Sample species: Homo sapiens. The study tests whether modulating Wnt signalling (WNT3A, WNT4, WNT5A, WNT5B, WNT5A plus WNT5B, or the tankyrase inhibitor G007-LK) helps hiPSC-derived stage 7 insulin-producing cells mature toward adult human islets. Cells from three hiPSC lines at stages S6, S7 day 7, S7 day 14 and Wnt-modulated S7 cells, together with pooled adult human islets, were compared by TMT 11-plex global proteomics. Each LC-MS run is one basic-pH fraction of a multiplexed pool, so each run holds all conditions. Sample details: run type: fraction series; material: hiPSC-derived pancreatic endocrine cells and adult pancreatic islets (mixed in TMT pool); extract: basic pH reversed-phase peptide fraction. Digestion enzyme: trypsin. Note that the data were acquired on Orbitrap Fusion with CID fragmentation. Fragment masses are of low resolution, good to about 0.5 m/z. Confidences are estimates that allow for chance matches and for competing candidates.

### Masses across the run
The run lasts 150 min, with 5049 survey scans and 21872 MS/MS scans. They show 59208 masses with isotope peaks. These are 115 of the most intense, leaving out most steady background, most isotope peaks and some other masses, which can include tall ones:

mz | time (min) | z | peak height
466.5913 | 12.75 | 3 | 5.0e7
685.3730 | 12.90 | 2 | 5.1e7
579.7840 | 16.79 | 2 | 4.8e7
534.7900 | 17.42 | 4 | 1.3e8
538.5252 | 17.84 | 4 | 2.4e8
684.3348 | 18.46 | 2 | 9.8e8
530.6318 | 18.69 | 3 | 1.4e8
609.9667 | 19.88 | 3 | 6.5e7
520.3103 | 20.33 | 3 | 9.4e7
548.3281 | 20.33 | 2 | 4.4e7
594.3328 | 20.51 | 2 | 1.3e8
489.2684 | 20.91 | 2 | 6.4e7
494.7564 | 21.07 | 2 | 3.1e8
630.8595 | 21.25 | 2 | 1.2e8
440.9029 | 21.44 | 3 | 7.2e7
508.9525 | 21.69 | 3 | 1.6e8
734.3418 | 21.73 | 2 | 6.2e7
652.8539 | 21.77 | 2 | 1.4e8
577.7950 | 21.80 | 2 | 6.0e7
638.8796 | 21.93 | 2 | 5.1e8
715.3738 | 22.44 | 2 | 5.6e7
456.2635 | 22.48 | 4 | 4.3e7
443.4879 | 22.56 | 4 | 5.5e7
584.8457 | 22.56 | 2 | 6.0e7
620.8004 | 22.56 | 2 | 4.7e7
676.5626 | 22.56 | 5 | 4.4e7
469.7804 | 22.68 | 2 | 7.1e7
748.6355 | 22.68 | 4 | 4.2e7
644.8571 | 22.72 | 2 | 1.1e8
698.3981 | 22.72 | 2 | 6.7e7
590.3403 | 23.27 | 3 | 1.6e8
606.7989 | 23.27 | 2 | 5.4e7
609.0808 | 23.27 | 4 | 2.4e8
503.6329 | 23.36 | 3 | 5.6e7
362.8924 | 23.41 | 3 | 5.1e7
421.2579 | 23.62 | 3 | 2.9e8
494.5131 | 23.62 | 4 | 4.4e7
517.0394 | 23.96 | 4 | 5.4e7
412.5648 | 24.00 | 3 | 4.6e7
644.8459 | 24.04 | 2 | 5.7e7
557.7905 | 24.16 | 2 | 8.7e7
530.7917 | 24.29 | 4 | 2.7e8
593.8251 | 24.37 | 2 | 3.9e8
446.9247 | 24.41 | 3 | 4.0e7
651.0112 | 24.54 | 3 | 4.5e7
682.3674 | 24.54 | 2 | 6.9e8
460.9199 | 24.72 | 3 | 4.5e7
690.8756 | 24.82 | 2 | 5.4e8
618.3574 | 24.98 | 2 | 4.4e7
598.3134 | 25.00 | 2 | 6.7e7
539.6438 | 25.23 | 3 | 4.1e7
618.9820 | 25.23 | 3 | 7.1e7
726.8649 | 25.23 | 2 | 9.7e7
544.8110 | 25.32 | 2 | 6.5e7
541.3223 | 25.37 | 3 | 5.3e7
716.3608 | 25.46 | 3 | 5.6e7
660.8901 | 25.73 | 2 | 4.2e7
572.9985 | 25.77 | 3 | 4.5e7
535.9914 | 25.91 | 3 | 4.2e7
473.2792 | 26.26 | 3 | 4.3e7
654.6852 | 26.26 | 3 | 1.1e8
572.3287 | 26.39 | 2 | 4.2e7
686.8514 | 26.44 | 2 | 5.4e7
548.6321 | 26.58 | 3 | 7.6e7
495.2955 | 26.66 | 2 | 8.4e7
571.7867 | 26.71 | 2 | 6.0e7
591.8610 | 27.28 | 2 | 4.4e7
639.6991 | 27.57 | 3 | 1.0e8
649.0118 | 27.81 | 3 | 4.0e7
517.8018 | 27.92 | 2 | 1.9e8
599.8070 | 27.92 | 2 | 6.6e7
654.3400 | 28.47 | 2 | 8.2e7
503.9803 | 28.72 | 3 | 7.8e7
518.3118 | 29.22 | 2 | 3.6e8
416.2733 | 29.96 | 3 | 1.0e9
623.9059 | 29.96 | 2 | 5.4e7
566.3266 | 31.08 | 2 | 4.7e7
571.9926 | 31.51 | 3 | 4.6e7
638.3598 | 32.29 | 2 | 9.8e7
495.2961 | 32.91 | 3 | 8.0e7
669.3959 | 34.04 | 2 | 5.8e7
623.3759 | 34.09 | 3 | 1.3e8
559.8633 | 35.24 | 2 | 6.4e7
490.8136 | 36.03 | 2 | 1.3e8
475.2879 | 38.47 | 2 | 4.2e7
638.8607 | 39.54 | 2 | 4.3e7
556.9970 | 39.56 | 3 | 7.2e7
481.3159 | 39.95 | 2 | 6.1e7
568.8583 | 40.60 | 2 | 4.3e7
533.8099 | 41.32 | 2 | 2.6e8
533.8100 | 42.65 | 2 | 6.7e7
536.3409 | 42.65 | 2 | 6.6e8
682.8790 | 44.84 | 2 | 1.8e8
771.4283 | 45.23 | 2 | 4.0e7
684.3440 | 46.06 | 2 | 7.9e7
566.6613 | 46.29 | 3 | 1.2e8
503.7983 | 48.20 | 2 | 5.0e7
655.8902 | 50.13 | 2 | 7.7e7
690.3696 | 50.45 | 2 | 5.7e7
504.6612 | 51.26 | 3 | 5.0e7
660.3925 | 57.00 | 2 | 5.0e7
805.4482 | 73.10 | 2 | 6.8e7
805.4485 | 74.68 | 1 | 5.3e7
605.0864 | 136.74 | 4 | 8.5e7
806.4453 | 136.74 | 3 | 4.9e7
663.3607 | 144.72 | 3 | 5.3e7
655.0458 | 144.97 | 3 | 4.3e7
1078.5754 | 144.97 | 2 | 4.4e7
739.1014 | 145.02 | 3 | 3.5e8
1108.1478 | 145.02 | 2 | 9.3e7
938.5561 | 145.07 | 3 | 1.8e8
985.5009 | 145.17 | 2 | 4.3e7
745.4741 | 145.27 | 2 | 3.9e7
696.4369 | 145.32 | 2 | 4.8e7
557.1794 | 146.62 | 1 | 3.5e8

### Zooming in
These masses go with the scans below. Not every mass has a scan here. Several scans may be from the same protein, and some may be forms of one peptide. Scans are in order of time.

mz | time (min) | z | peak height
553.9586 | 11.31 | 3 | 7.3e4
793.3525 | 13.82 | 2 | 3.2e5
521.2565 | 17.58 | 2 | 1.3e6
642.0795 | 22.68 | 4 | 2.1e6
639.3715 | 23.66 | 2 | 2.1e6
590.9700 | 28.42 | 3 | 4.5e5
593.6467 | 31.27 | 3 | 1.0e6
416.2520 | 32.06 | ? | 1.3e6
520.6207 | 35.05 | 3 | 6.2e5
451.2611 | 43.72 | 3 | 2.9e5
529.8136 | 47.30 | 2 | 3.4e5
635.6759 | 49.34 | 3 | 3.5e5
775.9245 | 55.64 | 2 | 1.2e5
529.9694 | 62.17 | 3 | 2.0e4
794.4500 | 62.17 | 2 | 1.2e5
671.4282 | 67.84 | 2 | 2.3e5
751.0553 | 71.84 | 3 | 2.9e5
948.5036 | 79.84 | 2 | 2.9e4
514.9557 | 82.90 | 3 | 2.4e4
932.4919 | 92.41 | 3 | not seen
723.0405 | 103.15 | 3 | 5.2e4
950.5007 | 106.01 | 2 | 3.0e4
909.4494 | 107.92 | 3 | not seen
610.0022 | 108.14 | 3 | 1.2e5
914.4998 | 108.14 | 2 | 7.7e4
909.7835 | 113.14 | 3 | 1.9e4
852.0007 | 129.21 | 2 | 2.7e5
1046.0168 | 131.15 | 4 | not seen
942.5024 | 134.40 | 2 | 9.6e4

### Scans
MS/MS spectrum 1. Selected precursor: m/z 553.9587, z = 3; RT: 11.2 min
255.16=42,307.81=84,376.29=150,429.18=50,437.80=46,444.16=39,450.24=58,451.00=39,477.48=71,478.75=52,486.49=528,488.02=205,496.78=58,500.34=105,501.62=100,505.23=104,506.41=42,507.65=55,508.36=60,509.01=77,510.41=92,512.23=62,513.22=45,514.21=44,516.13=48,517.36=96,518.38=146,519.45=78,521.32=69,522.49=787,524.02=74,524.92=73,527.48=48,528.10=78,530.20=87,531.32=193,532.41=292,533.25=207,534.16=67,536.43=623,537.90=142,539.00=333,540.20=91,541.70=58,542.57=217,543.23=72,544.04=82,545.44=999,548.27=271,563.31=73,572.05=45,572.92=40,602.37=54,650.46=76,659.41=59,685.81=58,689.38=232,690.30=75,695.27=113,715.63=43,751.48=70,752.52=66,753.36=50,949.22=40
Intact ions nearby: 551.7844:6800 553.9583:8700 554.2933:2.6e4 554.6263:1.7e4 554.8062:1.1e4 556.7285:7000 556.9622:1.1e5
Interpreted peaks: y4 at 444.16, y5 at 531.32, y6 at 602.37, y7 at 689.38, b3++ at 307.81, b7++ at 486.49, b8++ at 530.20, b12++ at 695.27, y2-NH3 at 255.16, precursor-H2O+++ at 548.27, y7 isotope at 690.30
Peptide: (+229.16)-IRDAGNDSASTAPR
Conf.: high, 99%
Alternative assignments: n/a
Protein: Oxidation resistance protein 1 (OXR1, Q8N573)

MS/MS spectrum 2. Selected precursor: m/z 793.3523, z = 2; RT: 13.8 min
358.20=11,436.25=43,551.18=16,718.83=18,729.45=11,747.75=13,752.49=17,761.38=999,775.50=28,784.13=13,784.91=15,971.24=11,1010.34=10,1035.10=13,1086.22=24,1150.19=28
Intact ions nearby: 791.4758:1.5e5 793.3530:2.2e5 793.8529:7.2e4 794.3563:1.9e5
Interpreted peaks: y3 at 436.25, y4 at 551.18, b1 at 358.20, b8 at 1150.19
Peptide: (+229.16)-QM(+15.99)AGC(+57.02)LEDC(+57.02)TR
Conf.: fairly high, 90%
Alternative assignments: n/a
Protein: DNA-directed RNA polymerase, mitochondrial (POLRMT, O00411)

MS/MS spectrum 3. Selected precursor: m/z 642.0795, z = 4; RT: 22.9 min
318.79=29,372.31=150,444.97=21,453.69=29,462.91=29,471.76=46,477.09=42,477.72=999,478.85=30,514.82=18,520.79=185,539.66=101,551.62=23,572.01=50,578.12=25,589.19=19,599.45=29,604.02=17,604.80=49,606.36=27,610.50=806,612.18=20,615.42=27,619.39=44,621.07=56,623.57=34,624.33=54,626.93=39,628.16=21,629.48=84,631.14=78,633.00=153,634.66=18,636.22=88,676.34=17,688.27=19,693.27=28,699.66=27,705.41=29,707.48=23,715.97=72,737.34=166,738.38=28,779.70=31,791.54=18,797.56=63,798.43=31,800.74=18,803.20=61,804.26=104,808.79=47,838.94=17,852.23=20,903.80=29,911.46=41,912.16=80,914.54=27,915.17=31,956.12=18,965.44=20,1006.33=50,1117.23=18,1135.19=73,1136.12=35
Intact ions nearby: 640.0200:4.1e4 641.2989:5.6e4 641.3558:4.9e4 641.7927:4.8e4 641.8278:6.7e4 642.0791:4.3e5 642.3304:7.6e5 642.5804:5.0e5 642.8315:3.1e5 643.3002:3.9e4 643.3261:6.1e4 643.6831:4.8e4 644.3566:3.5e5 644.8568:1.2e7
Interpreted peaks: y5 at 636.22, y6 at 737.34, y7 at 852.23, y9 at 1006.33, b4++ at 372.31, b8+++ at 477.72, b9+++ at 520.79, b10+++ at 539.66, b12+++ at 610.50, y6 isotope at 738.38
Peptide: (+229.16)-LREDNK(+229.16)TDEGPDTPSYNR
Conf.: high, 99%
Alternative assignments: n/a
Protein: Centrosomal protein of 170 kDa (CEP170, Q5SW79)

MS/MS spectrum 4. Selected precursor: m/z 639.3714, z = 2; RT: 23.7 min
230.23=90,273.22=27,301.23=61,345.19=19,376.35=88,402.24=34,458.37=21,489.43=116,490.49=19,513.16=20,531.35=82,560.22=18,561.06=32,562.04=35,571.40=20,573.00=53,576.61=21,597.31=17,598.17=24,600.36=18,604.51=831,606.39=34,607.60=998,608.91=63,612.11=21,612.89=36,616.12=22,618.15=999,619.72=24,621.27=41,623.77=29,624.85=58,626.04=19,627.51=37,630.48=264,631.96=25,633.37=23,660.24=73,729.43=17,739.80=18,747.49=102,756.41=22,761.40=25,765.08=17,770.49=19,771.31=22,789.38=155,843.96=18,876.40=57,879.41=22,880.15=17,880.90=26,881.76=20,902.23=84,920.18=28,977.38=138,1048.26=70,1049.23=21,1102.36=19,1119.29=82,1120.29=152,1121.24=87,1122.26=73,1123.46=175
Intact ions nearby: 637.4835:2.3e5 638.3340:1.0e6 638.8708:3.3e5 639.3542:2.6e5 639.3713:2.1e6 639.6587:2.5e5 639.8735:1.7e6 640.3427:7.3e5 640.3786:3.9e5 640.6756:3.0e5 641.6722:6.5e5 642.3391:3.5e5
Interpreted peaks: y1 at 376.35, y2 at 489.43, y3 at 618.15, y4 at 747.49, y6 at 977.38, b1 at 301.23, b3 at 531.35, b4 at 660.24, b5 at 789.38, b6 at 902.23, b3-H2O at 513.16, b5-H2O at 771.31, a1 at 273.22, a2 at 402.24, a5 at 761.40, precursor-H2O++ at 630.48, y2 isotope at 490.49
Peptide: (+229.16)-AETEEIK(+229.16)
Conf.: fairly high, 85%
Alternative assignments: (+229.16)-AETEELK(+229.16) - very low, 10%
Protein: Phosphorylase b kinase regulatory subunit alpha, skeletal muscle isoform (PHKA1, P46020) (or a close relative)

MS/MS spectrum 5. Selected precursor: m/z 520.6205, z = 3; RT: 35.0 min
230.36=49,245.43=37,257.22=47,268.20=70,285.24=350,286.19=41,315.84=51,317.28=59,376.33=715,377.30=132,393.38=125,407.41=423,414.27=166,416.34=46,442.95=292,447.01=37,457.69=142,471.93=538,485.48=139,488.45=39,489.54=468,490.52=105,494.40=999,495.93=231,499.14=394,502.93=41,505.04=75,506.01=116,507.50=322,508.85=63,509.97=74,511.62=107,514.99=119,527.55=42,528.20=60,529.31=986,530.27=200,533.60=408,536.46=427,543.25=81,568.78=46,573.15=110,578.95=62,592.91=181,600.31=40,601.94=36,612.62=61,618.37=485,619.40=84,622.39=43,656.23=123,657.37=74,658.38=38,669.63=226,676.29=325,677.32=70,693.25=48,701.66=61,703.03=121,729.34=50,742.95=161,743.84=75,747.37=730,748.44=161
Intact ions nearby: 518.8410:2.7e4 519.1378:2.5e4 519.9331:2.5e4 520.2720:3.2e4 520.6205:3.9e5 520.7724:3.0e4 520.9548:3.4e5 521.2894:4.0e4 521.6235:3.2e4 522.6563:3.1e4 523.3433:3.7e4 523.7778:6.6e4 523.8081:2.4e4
Interpreted peaks: y1 at 376.33, y2 at 489.54, y3 at 618.37, y4 at 747.37, y5++ at 442.95, y8++ at 622.39, b1 at 317.28, b2 at 414.27, b3 at 529.31, b4 at 676.29, b5++ at 407.41, b6++ at 471.93, b7++ at 536.46, b8++ at 592.91, precursor-H2O+++ at 514.99, y1 isotope at 377.30, y2 isotope at 490.52, b3 isotope at 530.27, y3 isotope at 619.40, b4 isotope at 677.32, y4 isotope at 748.44
Peptide: (+229.16)-SPDFHEEIK(+229.16)
Conf.: high, 99%
Alternative assignments: n/a
Protein: Dedicator of cytokinesis protein 7 (DOCK7, Q96N67)

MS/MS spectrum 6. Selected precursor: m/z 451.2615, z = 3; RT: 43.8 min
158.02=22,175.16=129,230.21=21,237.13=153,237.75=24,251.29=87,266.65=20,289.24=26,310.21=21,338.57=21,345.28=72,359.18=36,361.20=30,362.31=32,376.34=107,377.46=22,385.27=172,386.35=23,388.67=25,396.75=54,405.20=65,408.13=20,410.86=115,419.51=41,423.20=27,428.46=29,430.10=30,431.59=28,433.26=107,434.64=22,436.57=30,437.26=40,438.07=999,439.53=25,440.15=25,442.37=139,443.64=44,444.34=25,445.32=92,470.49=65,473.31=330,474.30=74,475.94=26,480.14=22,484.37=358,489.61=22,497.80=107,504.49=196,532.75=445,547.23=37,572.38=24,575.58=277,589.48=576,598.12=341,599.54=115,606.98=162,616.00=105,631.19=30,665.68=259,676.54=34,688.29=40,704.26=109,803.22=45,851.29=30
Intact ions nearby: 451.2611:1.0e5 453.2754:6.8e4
Interpreted peaks: y1 at 175.16, y3 at 385.27, y8++ at 504.49, b1 at 345.28, b2++ at 251.29, b4++ at 361.20, b5++ at 410.86, b6++ at 484.37, b7++ at 532.75, b8++ at 589.48, a2 at 473.31, precursor-H2O+++ at 445.32, y3 isotope at 386.35
Peptide: (+229.16)-DRYGVFPLR
Conf.: high, 99%
Alternative assignments: n/a
Protein: DNA topoisomerase 2-beta (TOP2B, Q02880)

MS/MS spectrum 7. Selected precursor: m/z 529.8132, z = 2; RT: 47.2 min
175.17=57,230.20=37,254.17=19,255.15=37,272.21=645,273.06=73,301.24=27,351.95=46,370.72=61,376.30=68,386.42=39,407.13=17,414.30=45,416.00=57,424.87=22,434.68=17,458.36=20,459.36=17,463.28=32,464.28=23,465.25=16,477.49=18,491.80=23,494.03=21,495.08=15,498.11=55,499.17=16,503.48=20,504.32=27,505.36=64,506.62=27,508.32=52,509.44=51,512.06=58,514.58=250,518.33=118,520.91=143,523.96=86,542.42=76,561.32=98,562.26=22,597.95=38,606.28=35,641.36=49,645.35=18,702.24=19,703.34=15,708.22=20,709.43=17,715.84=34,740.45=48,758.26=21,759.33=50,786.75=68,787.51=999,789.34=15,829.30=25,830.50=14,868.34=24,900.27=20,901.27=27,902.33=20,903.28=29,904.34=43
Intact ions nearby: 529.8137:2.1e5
Interpreted peaks: y1 at 175.17, y2 at 272.21, b1 at 301.24, b2 at 414.30, b3 at 561.32, b5 at 787.51, y2-NH3 at 255.15, y6-H2O at 740.45, precursor-H2O++ at 520.91, b3 isotope at 562.26
Peptide: (+229.16)-ALFPEPR
Conf.: fairly high, 95%
Alternative assignments: n/a
Protein: Chromosome alignment-maintaining phosphoprotein 1 (CHAMP1, Q96JM3)

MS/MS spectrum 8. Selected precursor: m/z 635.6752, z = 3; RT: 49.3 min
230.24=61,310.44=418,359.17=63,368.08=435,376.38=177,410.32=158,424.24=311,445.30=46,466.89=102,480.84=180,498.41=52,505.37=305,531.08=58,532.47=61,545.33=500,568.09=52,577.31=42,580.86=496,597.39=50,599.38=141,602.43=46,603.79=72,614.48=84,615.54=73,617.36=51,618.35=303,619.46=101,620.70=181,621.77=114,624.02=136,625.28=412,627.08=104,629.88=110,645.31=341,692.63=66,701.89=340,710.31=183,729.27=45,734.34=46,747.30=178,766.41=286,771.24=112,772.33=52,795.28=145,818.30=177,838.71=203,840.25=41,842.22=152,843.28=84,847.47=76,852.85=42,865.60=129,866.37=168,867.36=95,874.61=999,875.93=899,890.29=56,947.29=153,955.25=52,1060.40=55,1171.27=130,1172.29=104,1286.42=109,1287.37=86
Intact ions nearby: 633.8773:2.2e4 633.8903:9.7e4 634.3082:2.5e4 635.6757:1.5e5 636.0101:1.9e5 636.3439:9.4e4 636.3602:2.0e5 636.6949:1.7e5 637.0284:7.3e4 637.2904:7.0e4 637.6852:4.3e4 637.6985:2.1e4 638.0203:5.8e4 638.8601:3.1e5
Interpreted peaks: y3++ at 310.44, y4 at 734.34, y4++ at 368.08, y8++ at 568.09, y11++ at 766.41, y12++ at 795.28, b5 at 771.24, b6 at 842.22, b10 at 1286.42, b12++ at 866.37, y3-NH3 at 602.43, y6-H2O++ at 466.89, b9-H2O++ at 577.31, precursor-H2O+++ at 629.88, b5 isotope at 772.33, b6 isotope at 843.28, b10 isotope at 1287.37
Peptide: (+229.16)-SGSYFALTDDSK(+229.16)R
Conf.: high, 99%
Alternative assignments: n/a
Protein: tRNA (guanine-N(7)-)-methyltransferase non-catalytic subunit WDR4 (WDR4, P57081)

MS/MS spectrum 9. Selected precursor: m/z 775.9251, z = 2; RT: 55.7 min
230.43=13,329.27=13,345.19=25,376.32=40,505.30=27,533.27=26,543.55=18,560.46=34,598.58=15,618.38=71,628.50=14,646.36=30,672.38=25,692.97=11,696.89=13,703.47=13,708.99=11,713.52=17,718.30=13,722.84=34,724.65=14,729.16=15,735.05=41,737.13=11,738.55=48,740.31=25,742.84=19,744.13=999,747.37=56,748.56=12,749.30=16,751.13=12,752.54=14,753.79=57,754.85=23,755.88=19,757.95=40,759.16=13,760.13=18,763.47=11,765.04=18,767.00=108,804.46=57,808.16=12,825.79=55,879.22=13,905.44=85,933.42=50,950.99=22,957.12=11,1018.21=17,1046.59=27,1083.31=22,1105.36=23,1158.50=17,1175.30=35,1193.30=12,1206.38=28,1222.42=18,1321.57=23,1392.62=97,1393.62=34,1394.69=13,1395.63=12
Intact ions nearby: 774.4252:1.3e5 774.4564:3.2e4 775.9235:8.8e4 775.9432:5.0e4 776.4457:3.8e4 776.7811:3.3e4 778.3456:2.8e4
Interpreted peaks: b4 at 672.38, precursor-H2O++ at 767.00
Peptide: (+229.16)-VTLELSNGSM(+15.99)VR
Conf.: low, 55%
Alternative assignments: n/a
Protein: Anaphase-promoting complex subunit 1 (ANAPC1, Q9H1A4), if the peptide is right

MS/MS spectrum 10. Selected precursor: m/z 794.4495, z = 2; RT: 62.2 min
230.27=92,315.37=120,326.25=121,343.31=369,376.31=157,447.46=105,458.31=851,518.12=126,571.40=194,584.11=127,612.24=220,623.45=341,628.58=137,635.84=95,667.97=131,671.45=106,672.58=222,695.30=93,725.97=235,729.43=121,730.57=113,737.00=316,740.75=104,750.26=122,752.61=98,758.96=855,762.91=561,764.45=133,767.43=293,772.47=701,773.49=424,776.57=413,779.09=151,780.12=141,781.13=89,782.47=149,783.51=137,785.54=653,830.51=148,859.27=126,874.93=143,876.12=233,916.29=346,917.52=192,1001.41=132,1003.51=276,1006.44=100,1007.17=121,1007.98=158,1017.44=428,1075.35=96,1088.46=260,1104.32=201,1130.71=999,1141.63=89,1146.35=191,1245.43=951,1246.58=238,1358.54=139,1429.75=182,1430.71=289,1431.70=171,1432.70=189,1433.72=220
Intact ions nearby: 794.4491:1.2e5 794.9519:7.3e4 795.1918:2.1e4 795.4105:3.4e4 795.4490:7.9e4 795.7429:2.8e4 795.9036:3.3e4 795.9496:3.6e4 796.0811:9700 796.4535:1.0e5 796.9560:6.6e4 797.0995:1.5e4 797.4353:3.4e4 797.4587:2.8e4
Interpreted peaks: y7 at 671.45, y9 at 859.27, y10 at 916.29, y11 at 1017.44, y12 at 1130.71, y13 at 1245.43, y13++ at 623.45, b2 at 458.31, b3 at 571.40, b4 at 672.58, b5 at 729.43, b6 at 830.51, y3-NH3 at 326.25, a1 at 315.37, y3 or b1 at 343.31, precursor-H2O++ at 785.54, y13 isotope at 1246.58
Peptide: (+229.16)-LDLTGTSGTAVPAR
Conf.: high, 99%
Alternative assignments: n/a
Protein: Heat shock 70 kDa protein 12A (HSPA12A, O43301)

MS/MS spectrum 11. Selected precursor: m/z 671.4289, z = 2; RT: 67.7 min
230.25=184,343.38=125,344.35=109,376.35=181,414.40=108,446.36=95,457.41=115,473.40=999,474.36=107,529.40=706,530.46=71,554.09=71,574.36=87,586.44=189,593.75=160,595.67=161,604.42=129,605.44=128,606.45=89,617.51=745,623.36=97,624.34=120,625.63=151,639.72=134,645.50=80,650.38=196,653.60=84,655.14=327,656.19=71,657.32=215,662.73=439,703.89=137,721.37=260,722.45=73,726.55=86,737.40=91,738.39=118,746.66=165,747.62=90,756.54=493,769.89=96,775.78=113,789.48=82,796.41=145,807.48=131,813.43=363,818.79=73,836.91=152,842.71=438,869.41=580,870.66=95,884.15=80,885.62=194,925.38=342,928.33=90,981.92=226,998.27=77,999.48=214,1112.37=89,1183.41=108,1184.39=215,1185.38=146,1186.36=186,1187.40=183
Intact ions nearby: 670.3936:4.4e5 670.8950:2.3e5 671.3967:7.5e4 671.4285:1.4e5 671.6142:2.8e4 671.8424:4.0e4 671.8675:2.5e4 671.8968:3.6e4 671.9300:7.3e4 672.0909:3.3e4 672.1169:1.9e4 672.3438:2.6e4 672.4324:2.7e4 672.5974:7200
Interpreted peaks: y1 at 376.35, y2 at 473.40, y3 at 586.44, y5 at 813.43, y7 at 999.48, b2 at 414.40, b3 at 529.40, b4 at 657.32, b5 at 756.54, b6 at 869.41, b5-H2O at 738.39, b1 or y4++ at 343.38, precursor-H2O++ at 662.73, y2 isotope at 474.36, b3 isotope at 530.46
Peptide: (+229.16)-IADQVIPK(+229.16)
Conf.: high, 99%
Alternative assignments: n/a
Protein: DNA-directed RNA polymerase III subunit RPC2 (POLR3B, Q9NW08)

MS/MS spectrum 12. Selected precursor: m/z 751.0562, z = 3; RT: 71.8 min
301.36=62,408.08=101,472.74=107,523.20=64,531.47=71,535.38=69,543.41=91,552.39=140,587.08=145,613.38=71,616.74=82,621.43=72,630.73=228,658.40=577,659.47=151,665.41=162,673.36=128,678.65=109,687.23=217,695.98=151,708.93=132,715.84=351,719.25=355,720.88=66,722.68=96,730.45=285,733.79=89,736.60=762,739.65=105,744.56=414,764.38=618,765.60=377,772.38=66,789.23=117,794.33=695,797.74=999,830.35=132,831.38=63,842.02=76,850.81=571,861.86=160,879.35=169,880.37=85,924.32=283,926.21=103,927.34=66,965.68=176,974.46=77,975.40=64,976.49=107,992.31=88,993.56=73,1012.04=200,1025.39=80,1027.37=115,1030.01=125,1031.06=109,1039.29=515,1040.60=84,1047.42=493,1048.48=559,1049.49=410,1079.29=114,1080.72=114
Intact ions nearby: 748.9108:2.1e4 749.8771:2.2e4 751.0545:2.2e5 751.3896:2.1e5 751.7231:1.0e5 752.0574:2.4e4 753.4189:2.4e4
Interpreted peaks: y4 at 552.39, y5 at 665.41, y6 at 764.38, y7 at 879.35, y12++ at 719.25, y13++ at 797.74, b1 at 301.36, b3 at 543.41, b4 at 658.40, b8++ at 587.08, b9++ at 630.73, b10++ at 687.23, b11++ at 744.56, b12++ at 794.33, b13++ at 850.81, b14++ at 924.32, b16++ at 1039.29, y4-NH3 at 535.38, y9-H2O++ at 531.47, b9-H2O++ at 621.43, b15-H2O++ at 965.68, b16-H2O++ at 1030.01, b4 isotope at 659.47, y7 isotope at 880.37
Peptide: (+229.16)-AQNDRETQSLDVIFTER
Conf.: high, 99%
Alternative assignments: n/a
Protein: Intraflagellar transport protein 74 homolog (IFT74, Q96LB3)

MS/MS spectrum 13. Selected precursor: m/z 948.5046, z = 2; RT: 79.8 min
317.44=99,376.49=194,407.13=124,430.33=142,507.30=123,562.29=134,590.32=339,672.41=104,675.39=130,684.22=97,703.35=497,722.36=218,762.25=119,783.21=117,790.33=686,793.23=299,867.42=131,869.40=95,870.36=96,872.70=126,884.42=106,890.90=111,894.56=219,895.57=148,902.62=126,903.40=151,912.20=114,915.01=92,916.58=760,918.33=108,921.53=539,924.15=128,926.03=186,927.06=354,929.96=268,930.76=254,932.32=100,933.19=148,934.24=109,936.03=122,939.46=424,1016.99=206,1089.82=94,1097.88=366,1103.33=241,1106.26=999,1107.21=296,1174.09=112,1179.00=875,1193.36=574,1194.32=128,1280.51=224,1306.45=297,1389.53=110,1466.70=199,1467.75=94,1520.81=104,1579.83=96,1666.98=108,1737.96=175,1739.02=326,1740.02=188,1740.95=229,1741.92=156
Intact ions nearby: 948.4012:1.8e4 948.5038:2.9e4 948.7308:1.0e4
Interpreted peaks: y2 at 507.30, y4 at 722.36, y5 at 793.23, y8 at 1106.26, y9 at 1193.36, y10 at 1306.45, y11 at 1466.70, y12 at 1579.83, b2 at 430.33, b3 at 590.32, b4 at 703.35, b5 at 790.33, b8 at 1103.33, b11 at 1389.53, b12 at 1520.81, b6-H2O at 869.40, a3 at 562.29, a4 at 675.39, a5 at 762.25, precursor-H2O++ at 939.46, y8 isotope at 1107.21, y9 isotope at 1194.32, y11 isotope at 1467.75
Peptide: (+229.16)-SLC(+57.02)LSPSEASQMK(+229.16)
Conf.: high, 99%
Alternative assignments: n/a
Protein: Anaphase-promoting complex subunit 1 (ANAPC1, Q9H1A4)

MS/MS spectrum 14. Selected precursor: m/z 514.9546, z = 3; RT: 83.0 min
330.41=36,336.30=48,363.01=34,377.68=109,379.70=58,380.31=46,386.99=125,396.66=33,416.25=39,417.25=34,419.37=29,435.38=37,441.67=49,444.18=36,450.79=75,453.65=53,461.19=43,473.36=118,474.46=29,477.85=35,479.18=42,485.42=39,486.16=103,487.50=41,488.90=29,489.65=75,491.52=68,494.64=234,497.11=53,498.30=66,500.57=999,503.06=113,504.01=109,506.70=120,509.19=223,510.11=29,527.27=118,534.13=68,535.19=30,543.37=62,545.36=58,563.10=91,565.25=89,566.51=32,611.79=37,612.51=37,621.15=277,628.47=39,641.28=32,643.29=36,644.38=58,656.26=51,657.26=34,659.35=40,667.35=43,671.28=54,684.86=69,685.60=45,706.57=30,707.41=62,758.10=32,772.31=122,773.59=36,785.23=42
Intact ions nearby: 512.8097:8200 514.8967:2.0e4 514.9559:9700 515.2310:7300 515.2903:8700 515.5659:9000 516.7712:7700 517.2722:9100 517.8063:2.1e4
Interpreted peaks: y5 at 671.28, y8++ at 500.57, b3 at 543.37, b8++ at 563.10, precursor-H2O+++ at 509.19
Peptide: (+229.16)-LTVLESHDMLR
Conf.: high, 99%
Alternative assignments: n/a
Protein: Ubiquitin-protein ligase E3B (UBE3B, Q7Z3V4)

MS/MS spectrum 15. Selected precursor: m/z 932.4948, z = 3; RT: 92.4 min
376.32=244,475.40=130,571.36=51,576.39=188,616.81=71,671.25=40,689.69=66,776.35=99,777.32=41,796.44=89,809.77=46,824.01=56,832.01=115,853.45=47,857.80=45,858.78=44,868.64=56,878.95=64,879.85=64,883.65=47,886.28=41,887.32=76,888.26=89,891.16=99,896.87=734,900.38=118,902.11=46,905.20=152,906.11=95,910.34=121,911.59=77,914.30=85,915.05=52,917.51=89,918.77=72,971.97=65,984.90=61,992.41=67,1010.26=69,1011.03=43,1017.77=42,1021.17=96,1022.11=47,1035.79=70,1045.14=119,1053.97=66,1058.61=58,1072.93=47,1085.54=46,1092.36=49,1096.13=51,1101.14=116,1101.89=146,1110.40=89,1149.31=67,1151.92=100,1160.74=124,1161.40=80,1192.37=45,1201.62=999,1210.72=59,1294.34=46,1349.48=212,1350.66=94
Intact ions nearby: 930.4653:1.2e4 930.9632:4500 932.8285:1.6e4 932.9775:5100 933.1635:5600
Interpreted peaks: y1 at 376.32, y2 at 475.40, y3 at 576.39, y5 at 776.35, y13++ at 824.01, b9 at 1021.17, b10 at 1149.31, b12 at 1349.48, b14++ at 796.44, b15++ at 832.01, b16++ at 896.87, b19++ at 1053.97, b20++ at 1110.40, b21++ at 1160.74, y4-H2O at 671.25, b21-H2O++ at 1151.92, b22-H2O++ at 1201.62, y14++ or y6-NH3 at 888.26, y6 or b8-NH3 at 905.20, b19-H2O++ or y17++ at 1045.14, y5 isotope at 777.32, b9 isotope at 1022.11, b12 isotope at 1350.66
Peptide: (+229.16)-SSGASSESVQTVNQAEVESLTVK(+229.16)
Conf.: fairly high, 90%
Alternative assignments: n/a
Protein: Oxidation resistance protein 1 (OXR1, Q8N573)

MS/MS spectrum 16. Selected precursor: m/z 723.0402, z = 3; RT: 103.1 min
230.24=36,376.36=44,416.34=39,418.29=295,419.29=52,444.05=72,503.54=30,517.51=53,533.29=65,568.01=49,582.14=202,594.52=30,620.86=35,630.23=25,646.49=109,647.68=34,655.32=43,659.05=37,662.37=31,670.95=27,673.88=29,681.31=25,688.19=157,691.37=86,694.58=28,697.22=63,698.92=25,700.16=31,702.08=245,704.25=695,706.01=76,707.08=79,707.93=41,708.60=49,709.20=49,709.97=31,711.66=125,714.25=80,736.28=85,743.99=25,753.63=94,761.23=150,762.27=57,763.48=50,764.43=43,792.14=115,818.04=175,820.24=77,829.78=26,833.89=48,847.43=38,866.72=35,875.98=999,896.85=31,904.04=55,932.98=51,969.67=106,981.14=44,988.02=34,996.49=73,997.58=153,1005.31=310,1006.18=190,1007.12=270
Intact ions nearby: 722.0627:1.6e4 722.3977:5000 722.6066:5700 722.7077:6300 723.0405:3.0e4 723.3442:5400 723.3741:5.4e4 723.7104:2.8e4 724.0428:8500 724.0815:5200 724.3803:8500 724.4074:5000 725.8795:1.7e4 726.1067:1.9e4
Interpreted peaks: y4 at 418.29, y5 at 533.29, y7 at 761.23, y9 at 1005.31, b5++ at 582.14, b6++ at 646.49, b7++ at 704.25, b8++ at 753.63, b9++ at 818.04, b11++ at 904.04, y4 isotope at 419.29, y7 isotope at 762.27, y9 isotope at 1006.18
Peptide: (+229.16)-WLK(+229.16)FEEDVEDGGER
Conf.: high, 99%
Alternative assignments: n/a
Protein: Sodium-driven chloride bicarbonate exchanger (SLC4A10, Q6U841) (or a close relative)

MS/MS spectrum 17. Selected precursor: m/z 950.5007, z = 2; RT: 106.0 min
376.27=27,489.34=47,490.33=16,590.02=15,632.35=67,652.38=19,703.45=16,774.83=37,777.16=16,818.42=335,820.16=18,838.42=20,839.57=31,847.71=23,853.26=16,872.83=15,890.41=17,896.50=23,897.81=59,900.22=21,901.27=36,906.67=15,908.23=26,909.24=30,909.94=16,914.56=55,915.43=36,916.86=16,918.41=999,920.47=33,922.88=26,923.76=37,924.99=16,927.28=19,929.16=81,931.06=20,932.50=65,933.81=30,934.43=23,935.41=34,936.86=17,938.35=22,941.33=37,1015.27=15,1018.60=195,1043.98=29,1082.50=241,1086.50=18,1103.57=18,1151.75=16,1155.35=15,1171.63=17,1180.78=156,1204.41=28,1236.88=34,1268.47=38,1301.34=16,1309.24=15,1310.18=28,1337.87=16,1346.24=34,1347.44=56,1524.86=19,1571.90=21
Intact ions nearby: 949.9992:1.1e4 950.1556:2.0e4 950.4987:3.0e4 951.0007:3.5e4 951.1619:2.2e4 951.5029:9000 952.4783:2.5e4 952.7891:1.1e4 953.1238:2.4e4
Interpreted peaks: y1 at 376.27, y3 at 652.38, y4 at 838.42, y6 at 1082.50, b4 at 632.35, b6 at 818.42, b7 at 915.43
Peptide: (+229.16)-VTSDADPM(+15.99)WYLK(+229.16)
Conf.: high, 99%
Alternative assignments: n/a
Protein: DNA-directed RNA polymerase III subunit RPC2 (POLR3B, Q9NW08)

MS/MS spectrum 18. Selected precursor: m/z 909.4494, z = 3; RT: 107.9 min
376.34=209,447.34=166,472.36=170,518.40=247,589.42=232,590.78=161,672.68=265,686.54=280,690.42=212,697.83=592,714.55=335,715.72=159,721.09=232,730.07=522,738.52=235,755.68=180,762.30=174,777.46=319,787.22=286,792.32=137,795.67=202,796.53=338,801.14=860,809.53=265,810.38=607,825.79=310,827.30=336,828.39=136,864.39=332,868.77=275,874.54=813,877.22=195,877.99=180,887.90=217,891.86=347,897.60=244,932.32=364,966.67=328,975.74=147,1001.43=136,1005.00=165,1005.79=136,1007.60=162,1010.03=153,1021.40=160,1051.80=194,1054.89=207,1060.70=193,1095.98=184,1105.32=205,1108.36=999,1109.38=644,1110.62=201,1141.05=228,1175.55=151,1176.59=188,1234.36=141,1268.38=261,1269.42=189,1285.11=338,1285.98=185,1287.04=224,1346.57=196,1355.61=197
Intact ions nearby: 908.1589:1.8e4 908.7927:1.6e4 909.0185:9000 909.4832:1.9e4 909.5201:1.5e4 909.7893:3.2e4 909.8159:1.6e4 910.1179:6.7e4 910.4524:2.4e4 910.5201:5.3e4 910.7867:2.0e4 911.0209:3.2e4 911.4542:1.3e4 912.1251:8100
Interpreted peaks: y1 at 376.34, y2 at 447.34, y3 at 518.40, y4 at 589.42, y5 at 690.42, y6 at 777.46, y7 at 864.39, y9 at 1108.36, y10 at 1268.38, y11 at 1355.61, b2 at 472.36, b8 at 1234.36, b10++ at 730.07, b13++ at 932.32, b14++ at 975.74, b17++ at 1105.32, b15-H2O++ at 1010.03, b17-H2O++ at 1095.98, b4 or y17+++ at 714.55, b5 or y13++ at 827.30, y9 isotope at 1109.38, y10 isotope at 1269.42
Peptide: (+229.16)-ELLELSC(+57.02)C(+57.02)HSC(+57.02)PFSSTAAAK(+229.16)
Conf.: high, 99%
Alternative assignments: n/a
Protein: MMS19 nucleotide excision repair protein homolog (MMS19, Q96T76)

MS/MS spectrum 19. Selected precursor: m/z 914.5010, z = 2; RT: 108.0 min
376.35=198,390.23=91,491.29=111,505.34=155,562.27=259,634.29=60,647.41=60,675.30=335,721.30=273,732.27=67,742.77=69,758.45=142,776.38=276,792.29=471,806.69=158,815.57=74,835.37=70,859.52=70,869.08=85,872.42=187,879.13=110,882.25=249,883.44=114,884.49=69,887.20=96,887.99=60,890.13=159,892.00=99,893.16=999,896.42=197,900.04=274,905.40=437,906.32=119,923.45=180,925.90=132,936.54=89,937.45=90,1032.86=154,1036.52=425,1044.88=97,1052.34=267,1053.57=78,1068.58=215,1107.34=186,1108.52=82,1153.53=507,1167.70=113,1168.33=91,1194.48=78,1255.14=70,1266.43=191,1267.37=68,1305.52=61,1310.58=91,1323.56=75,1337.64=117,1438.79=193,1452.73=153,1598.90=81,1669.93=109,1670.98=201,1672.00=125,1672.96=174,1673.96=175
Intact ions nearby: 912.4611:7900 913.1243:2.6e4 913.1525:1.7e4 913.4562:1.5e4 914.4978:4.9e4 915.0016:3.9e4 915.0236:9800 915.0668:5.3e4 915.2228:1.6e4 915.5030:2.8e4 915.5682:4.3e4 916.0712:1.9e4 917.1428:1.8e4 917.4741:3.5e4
Interpreted peaks: y1 at 376.35, y2 at 505.34, y3 at 634.29, y4 at 721.30, y5 at 792.29, y8 at 1153.53, y10 at 1337.64, y11 at 1438.79, b1 at 390.23, b2 at 491.29, b3 at 562.27, b4 at 675.30, b5 at 776.38, b6 at 923.45, b7 at 1036.52, b9 at 1194.48, b10 at 1323.56, b11 at 1452.73, b5-H2O at 758.45, b10-H2O at 1305.52, a4 at 647.41
Peptide: (+229.16)-C(+57.02)TALTFIASEEK(+229.16)
Conf.: high, 99%
Alternative assignments: n/a
Protein: tRNA (guanine-N(7)-)-methyltransferase non-catalytic subunit WDR4 (WDR4, P57081)

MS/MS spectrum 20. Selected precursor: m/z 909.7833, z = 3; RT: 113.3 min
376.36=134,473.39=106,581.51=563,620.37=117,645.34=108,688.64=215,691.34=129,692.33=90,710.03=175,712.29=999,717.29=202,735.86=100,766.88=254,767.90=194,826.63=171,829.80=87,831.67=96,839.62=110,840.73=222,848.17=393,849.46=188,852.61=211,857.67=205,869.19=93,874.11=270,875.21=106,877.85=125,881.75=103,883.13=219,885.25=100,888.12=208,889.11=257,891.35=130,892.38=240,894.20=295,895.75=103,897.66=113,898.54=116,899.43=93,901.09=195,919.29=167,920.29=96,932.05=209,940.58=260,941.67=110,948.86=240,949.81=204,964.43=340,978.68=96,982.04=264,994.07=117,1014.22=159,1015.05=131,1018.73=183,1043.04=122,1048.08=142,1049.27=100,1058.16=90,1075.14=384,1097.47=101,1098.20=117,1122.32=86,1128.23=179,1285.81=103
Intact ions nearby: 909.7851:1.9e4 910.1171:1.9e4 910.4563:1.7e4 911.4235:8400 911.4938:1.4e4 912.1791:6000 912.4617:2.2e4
Interpreted peaks: y6++ at 376.36, y7 at 848.17, y8 at 919.29, b7++ at 645.34, b8++ at 710.03, b9++ at 766.88, b10++ at 840.73, b12++ at 940.58, b15++ at 1098.20, b4-H2O at 898.54, y8 isotope at 920.29
Peptide: (+229.16)-EK(+229.16)EAEDEENFEAPAFLNMR
Conf.: high, 99%
Alternative assignments: n/a
Protein: Cell division cycle-associated protein 2 (CDCA2, Q69YH5)

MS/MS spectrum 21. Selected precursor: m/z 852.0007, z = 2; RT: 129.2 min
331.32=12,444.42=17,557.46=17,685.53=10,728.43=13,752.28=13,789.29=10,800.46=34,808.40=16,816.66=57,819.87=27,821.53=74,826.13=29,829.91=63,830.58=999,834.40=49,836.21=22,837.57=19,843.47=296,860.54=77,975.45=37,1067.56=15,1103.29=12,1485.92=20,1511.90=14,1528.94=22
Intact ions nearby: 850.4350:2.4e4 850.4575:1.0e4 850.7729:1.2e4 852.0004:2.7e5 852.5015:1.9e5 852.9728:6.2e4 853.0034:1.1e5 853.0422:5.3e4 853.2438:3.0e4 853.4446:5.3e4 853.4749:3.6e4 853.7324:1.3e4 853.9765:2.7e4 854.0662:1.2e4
Interpreted peaks: y6 at 860.54
Peptide: (+229.16)-VQEAWATLQAK(+229.16)
Conf.: low, 60%
Alternative assignments: (+229.16)-MAARPLSRM(+15.99)LRR - very low, 5%
Protein: Spectrin beta chain, non-erythrocytic 5 (SPTBN5, Q9NRC6), if the peptide is right

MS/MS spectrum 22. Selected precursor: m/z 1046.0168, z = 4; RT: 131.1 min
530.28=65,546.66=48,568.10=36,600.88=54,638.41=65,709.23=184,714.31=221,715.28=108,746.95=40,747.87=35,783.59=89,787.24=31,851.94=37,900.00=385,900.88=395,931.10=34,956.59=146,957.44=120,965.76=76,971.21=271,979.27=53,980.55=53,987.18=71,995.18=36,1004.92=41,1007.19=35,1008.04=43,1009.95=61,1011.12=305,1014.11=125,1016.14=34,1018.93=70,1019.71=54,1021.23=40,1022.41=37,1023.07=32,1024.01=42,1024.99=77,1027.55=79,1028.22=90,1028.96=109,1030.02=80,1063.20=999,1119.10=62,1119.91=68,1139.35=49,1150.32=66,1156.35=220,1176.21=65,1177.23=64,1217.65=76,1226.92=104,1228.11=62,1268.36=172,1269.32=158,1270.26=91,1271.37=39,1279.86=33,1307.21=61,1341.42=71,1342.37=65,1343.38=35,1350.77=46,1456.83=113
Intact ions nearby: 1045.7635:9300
Interpreted peaks: y13++ at 900.00, y14++ at 956.59, y15++ at 1014.11, y17++ at 1119.10, y18++ at 1176.21, b2 at 530.28, b4 at 714.31, b9 at 1268.36, b4 isotope at 715.28, b9 isotope at 1269.32
Peptide: (+229.16)-WNPSPPAC(+57.02)EPNSC(+47.98)INLPDIPHASWETYPRPTK(+229.16)
Conf.: very low, 35%
Alternative assignments: n/a
Protein: C4b-binding protein alpha chain (C4BPA, P04003), if the peptide is right

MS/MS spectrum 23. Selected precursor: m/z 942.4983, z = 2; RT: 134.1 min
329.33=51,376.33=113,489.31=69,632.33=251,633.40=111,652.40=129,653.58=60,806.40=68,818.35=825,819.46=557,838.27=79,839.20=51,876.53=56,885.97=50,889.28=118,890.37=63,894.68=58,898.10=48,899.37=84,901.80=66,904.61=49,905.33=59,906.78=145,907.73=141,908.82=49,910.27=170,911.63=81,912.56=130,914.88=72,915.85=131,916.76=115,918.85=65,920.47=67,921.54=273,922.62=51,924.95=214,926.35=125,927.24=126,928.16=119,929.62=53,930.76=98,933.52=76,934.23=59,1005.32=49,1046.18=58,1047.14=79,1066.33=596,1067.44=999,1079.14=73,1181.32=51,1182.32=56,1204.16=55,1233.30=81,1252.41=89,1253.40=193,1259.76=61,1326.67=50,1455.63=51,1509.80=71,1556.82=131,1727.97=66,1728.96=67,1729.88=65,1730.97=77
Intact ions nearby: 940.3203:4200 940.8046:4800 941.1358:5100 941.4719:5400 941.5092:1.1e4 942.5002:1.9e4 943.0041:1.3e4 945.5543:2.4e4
Against scan 17, the neutral mass is about 16.00 Da lighter. The peaks in common include that scan's b4, b6, y1 and y3. Moved by the same mass: that scan's y6 to 1066.33.
Interpreted peaks: y1 at 376.33, y3 at 652.40, y6 at 1066.33, y8 at 1252.41, b1 at 329.33, b4 at 632.33, b6 at 818.35, precursor-H2O++ at 933.52, b4 isotope at 633.40, y3 isotope at 653.58, b6 isotope at 819.46
Peptide: (+229.16)-VTSDADPMWYLK(+229.16)
Conf.: fairly high, 90%
Alternative assignments: n/a
Protein: DNA-directed RNA polymerase III subunit RPC2 (POLR3B, Q9NW08)

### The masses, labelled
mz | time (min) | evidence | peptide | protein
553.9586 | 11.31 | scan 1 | (+229.16)-IRDAGNDSASTAPR | OXR1
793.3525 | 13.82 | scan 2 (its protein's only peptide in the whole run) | (+229.16)-QM(+15.99)AGC(+57.02)LEDC(+57.02)TR | POLRMT (rests on one peptide)
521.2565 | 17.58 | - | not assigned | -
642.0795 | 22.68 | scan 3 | (+229.16)-LREDNK(+229.16)TDEGPDTPSYNR | CEP170
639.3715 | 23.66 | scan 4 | (+229.16)-AETEEIK(+229.16) | PHKA1 (or a close relative)
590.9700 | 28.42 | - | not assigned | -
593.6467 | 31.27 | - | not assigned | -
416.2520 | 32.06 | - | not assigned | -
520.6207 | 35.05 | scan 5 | (+229.16)-SPDFHEEIK(+229.16) | DOCK7
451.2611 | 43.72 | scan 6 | (+229.16)-DRYGVFPLR | TOP2B
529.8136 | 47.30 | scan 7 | (+229.16)-ALFPEPR | CHAMP1
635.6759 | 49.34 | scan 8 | (+229.16)-SGSYFALTDDSK(+229.16)R | WDR4
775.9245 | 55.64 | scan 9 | (+229.16)-VTLELSNGSM(+15.99)VR (uncertain) | ANAPC1, if the peptide is right
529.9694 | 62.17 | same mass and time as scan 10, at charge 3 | (+229.16)-LDLTGTSGTAVPAR | HSPA12A
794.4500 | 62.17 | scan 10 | (+229.16)-LDLTGTSGTAVPAR | HSPA12A
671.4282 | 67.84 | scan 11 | (+229.16)-IADQVIPK(+229.16) | POLR3B
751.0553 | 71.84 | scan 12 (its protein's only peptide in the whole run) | (+229.16)-AQNDRETQSLDVIFTER | IFT74 (rests on one peptide)
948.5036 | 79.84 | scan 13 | (+229.16)-SLC(+57.02)LSPSEASQMK(+229.16) | ANAPC1
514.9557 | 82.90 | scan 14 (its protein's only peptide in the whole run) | (+229.16)-LTVLESHDMLR | UBE3B (rests on one peptide)
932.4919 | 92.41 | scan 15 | (+229.16)-SSGASSESVQTVNQAEVESLTVK(+229.16) | OXR1
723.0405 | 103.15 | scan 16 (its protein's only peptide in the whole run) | (+229.16)-WLK(+229.16)FEEDVEDGGER | SLC4A10 (or a close relative) (rests on one peptide)
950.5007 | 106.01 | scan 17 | (+229.16)-VTSDADPM(+15.99)WYLK(+229.16) | POLR3B
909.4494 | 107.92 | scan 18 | (+229.16)-ELLELSC(+57.02)C(+57.02)HSC(+57.02)PFSSTAAAK(+229.16) | MMS19
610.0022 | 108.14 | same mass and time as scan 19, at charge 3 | (+229.16)-C(+57.02)TALTFIASEEK(+229.16) | WDR4
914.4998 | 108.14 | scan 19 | (+229.16)-C(+57.02)TALTFIASEEK(+229.16) | WDR4
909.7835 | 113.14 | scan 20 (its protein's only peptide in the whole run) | (+229.16)-EK(+229.16)EAEDEENFEAPAFLNMR | CDCA2 (rests on one peptide)
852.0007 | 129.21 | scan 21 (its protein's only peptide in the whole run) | (+229.16)-VQEAWATLQAK(+229.16) (uncertain) | SPTBN5, if the peptide is right (rests on one peptide)
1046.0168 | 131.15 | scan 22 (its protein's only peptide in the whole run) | (+229.16)-WNPSPPAC(+57.02)EPNSC(+47.98)INLPDIPHASWETYPRPTK(+229.16) (only a guess) | C4BPA, if the peptide is right (rests on one peptide)
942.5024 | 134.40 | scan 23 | (+229.16)-VTSDADPMWYLK(+229.16) | POLR3B

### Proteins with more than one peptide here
- Scans 1 and 15: 2 peptides of Oxidation resistance protein 1 (OXR1, Q8N573). These scans cover residues 316-329 and 363-385 of its 874 residues.
- Scans 8 and 19: 2 peptides of tRNA (guanine-N(7)-)-methyltransferase non-catalytic subunit WDR4 (WDR4, P57081). These scans cover residues 72-84 and 105-116 of its 412 residues.
- Scans 11, 17 and 23: 2 peptides of DNA-directed RNA polymerase III subunit RPC2 (POLR3B, Q9NW08). These scans cover residues 65-76 and 387-394 of its 1133 residues.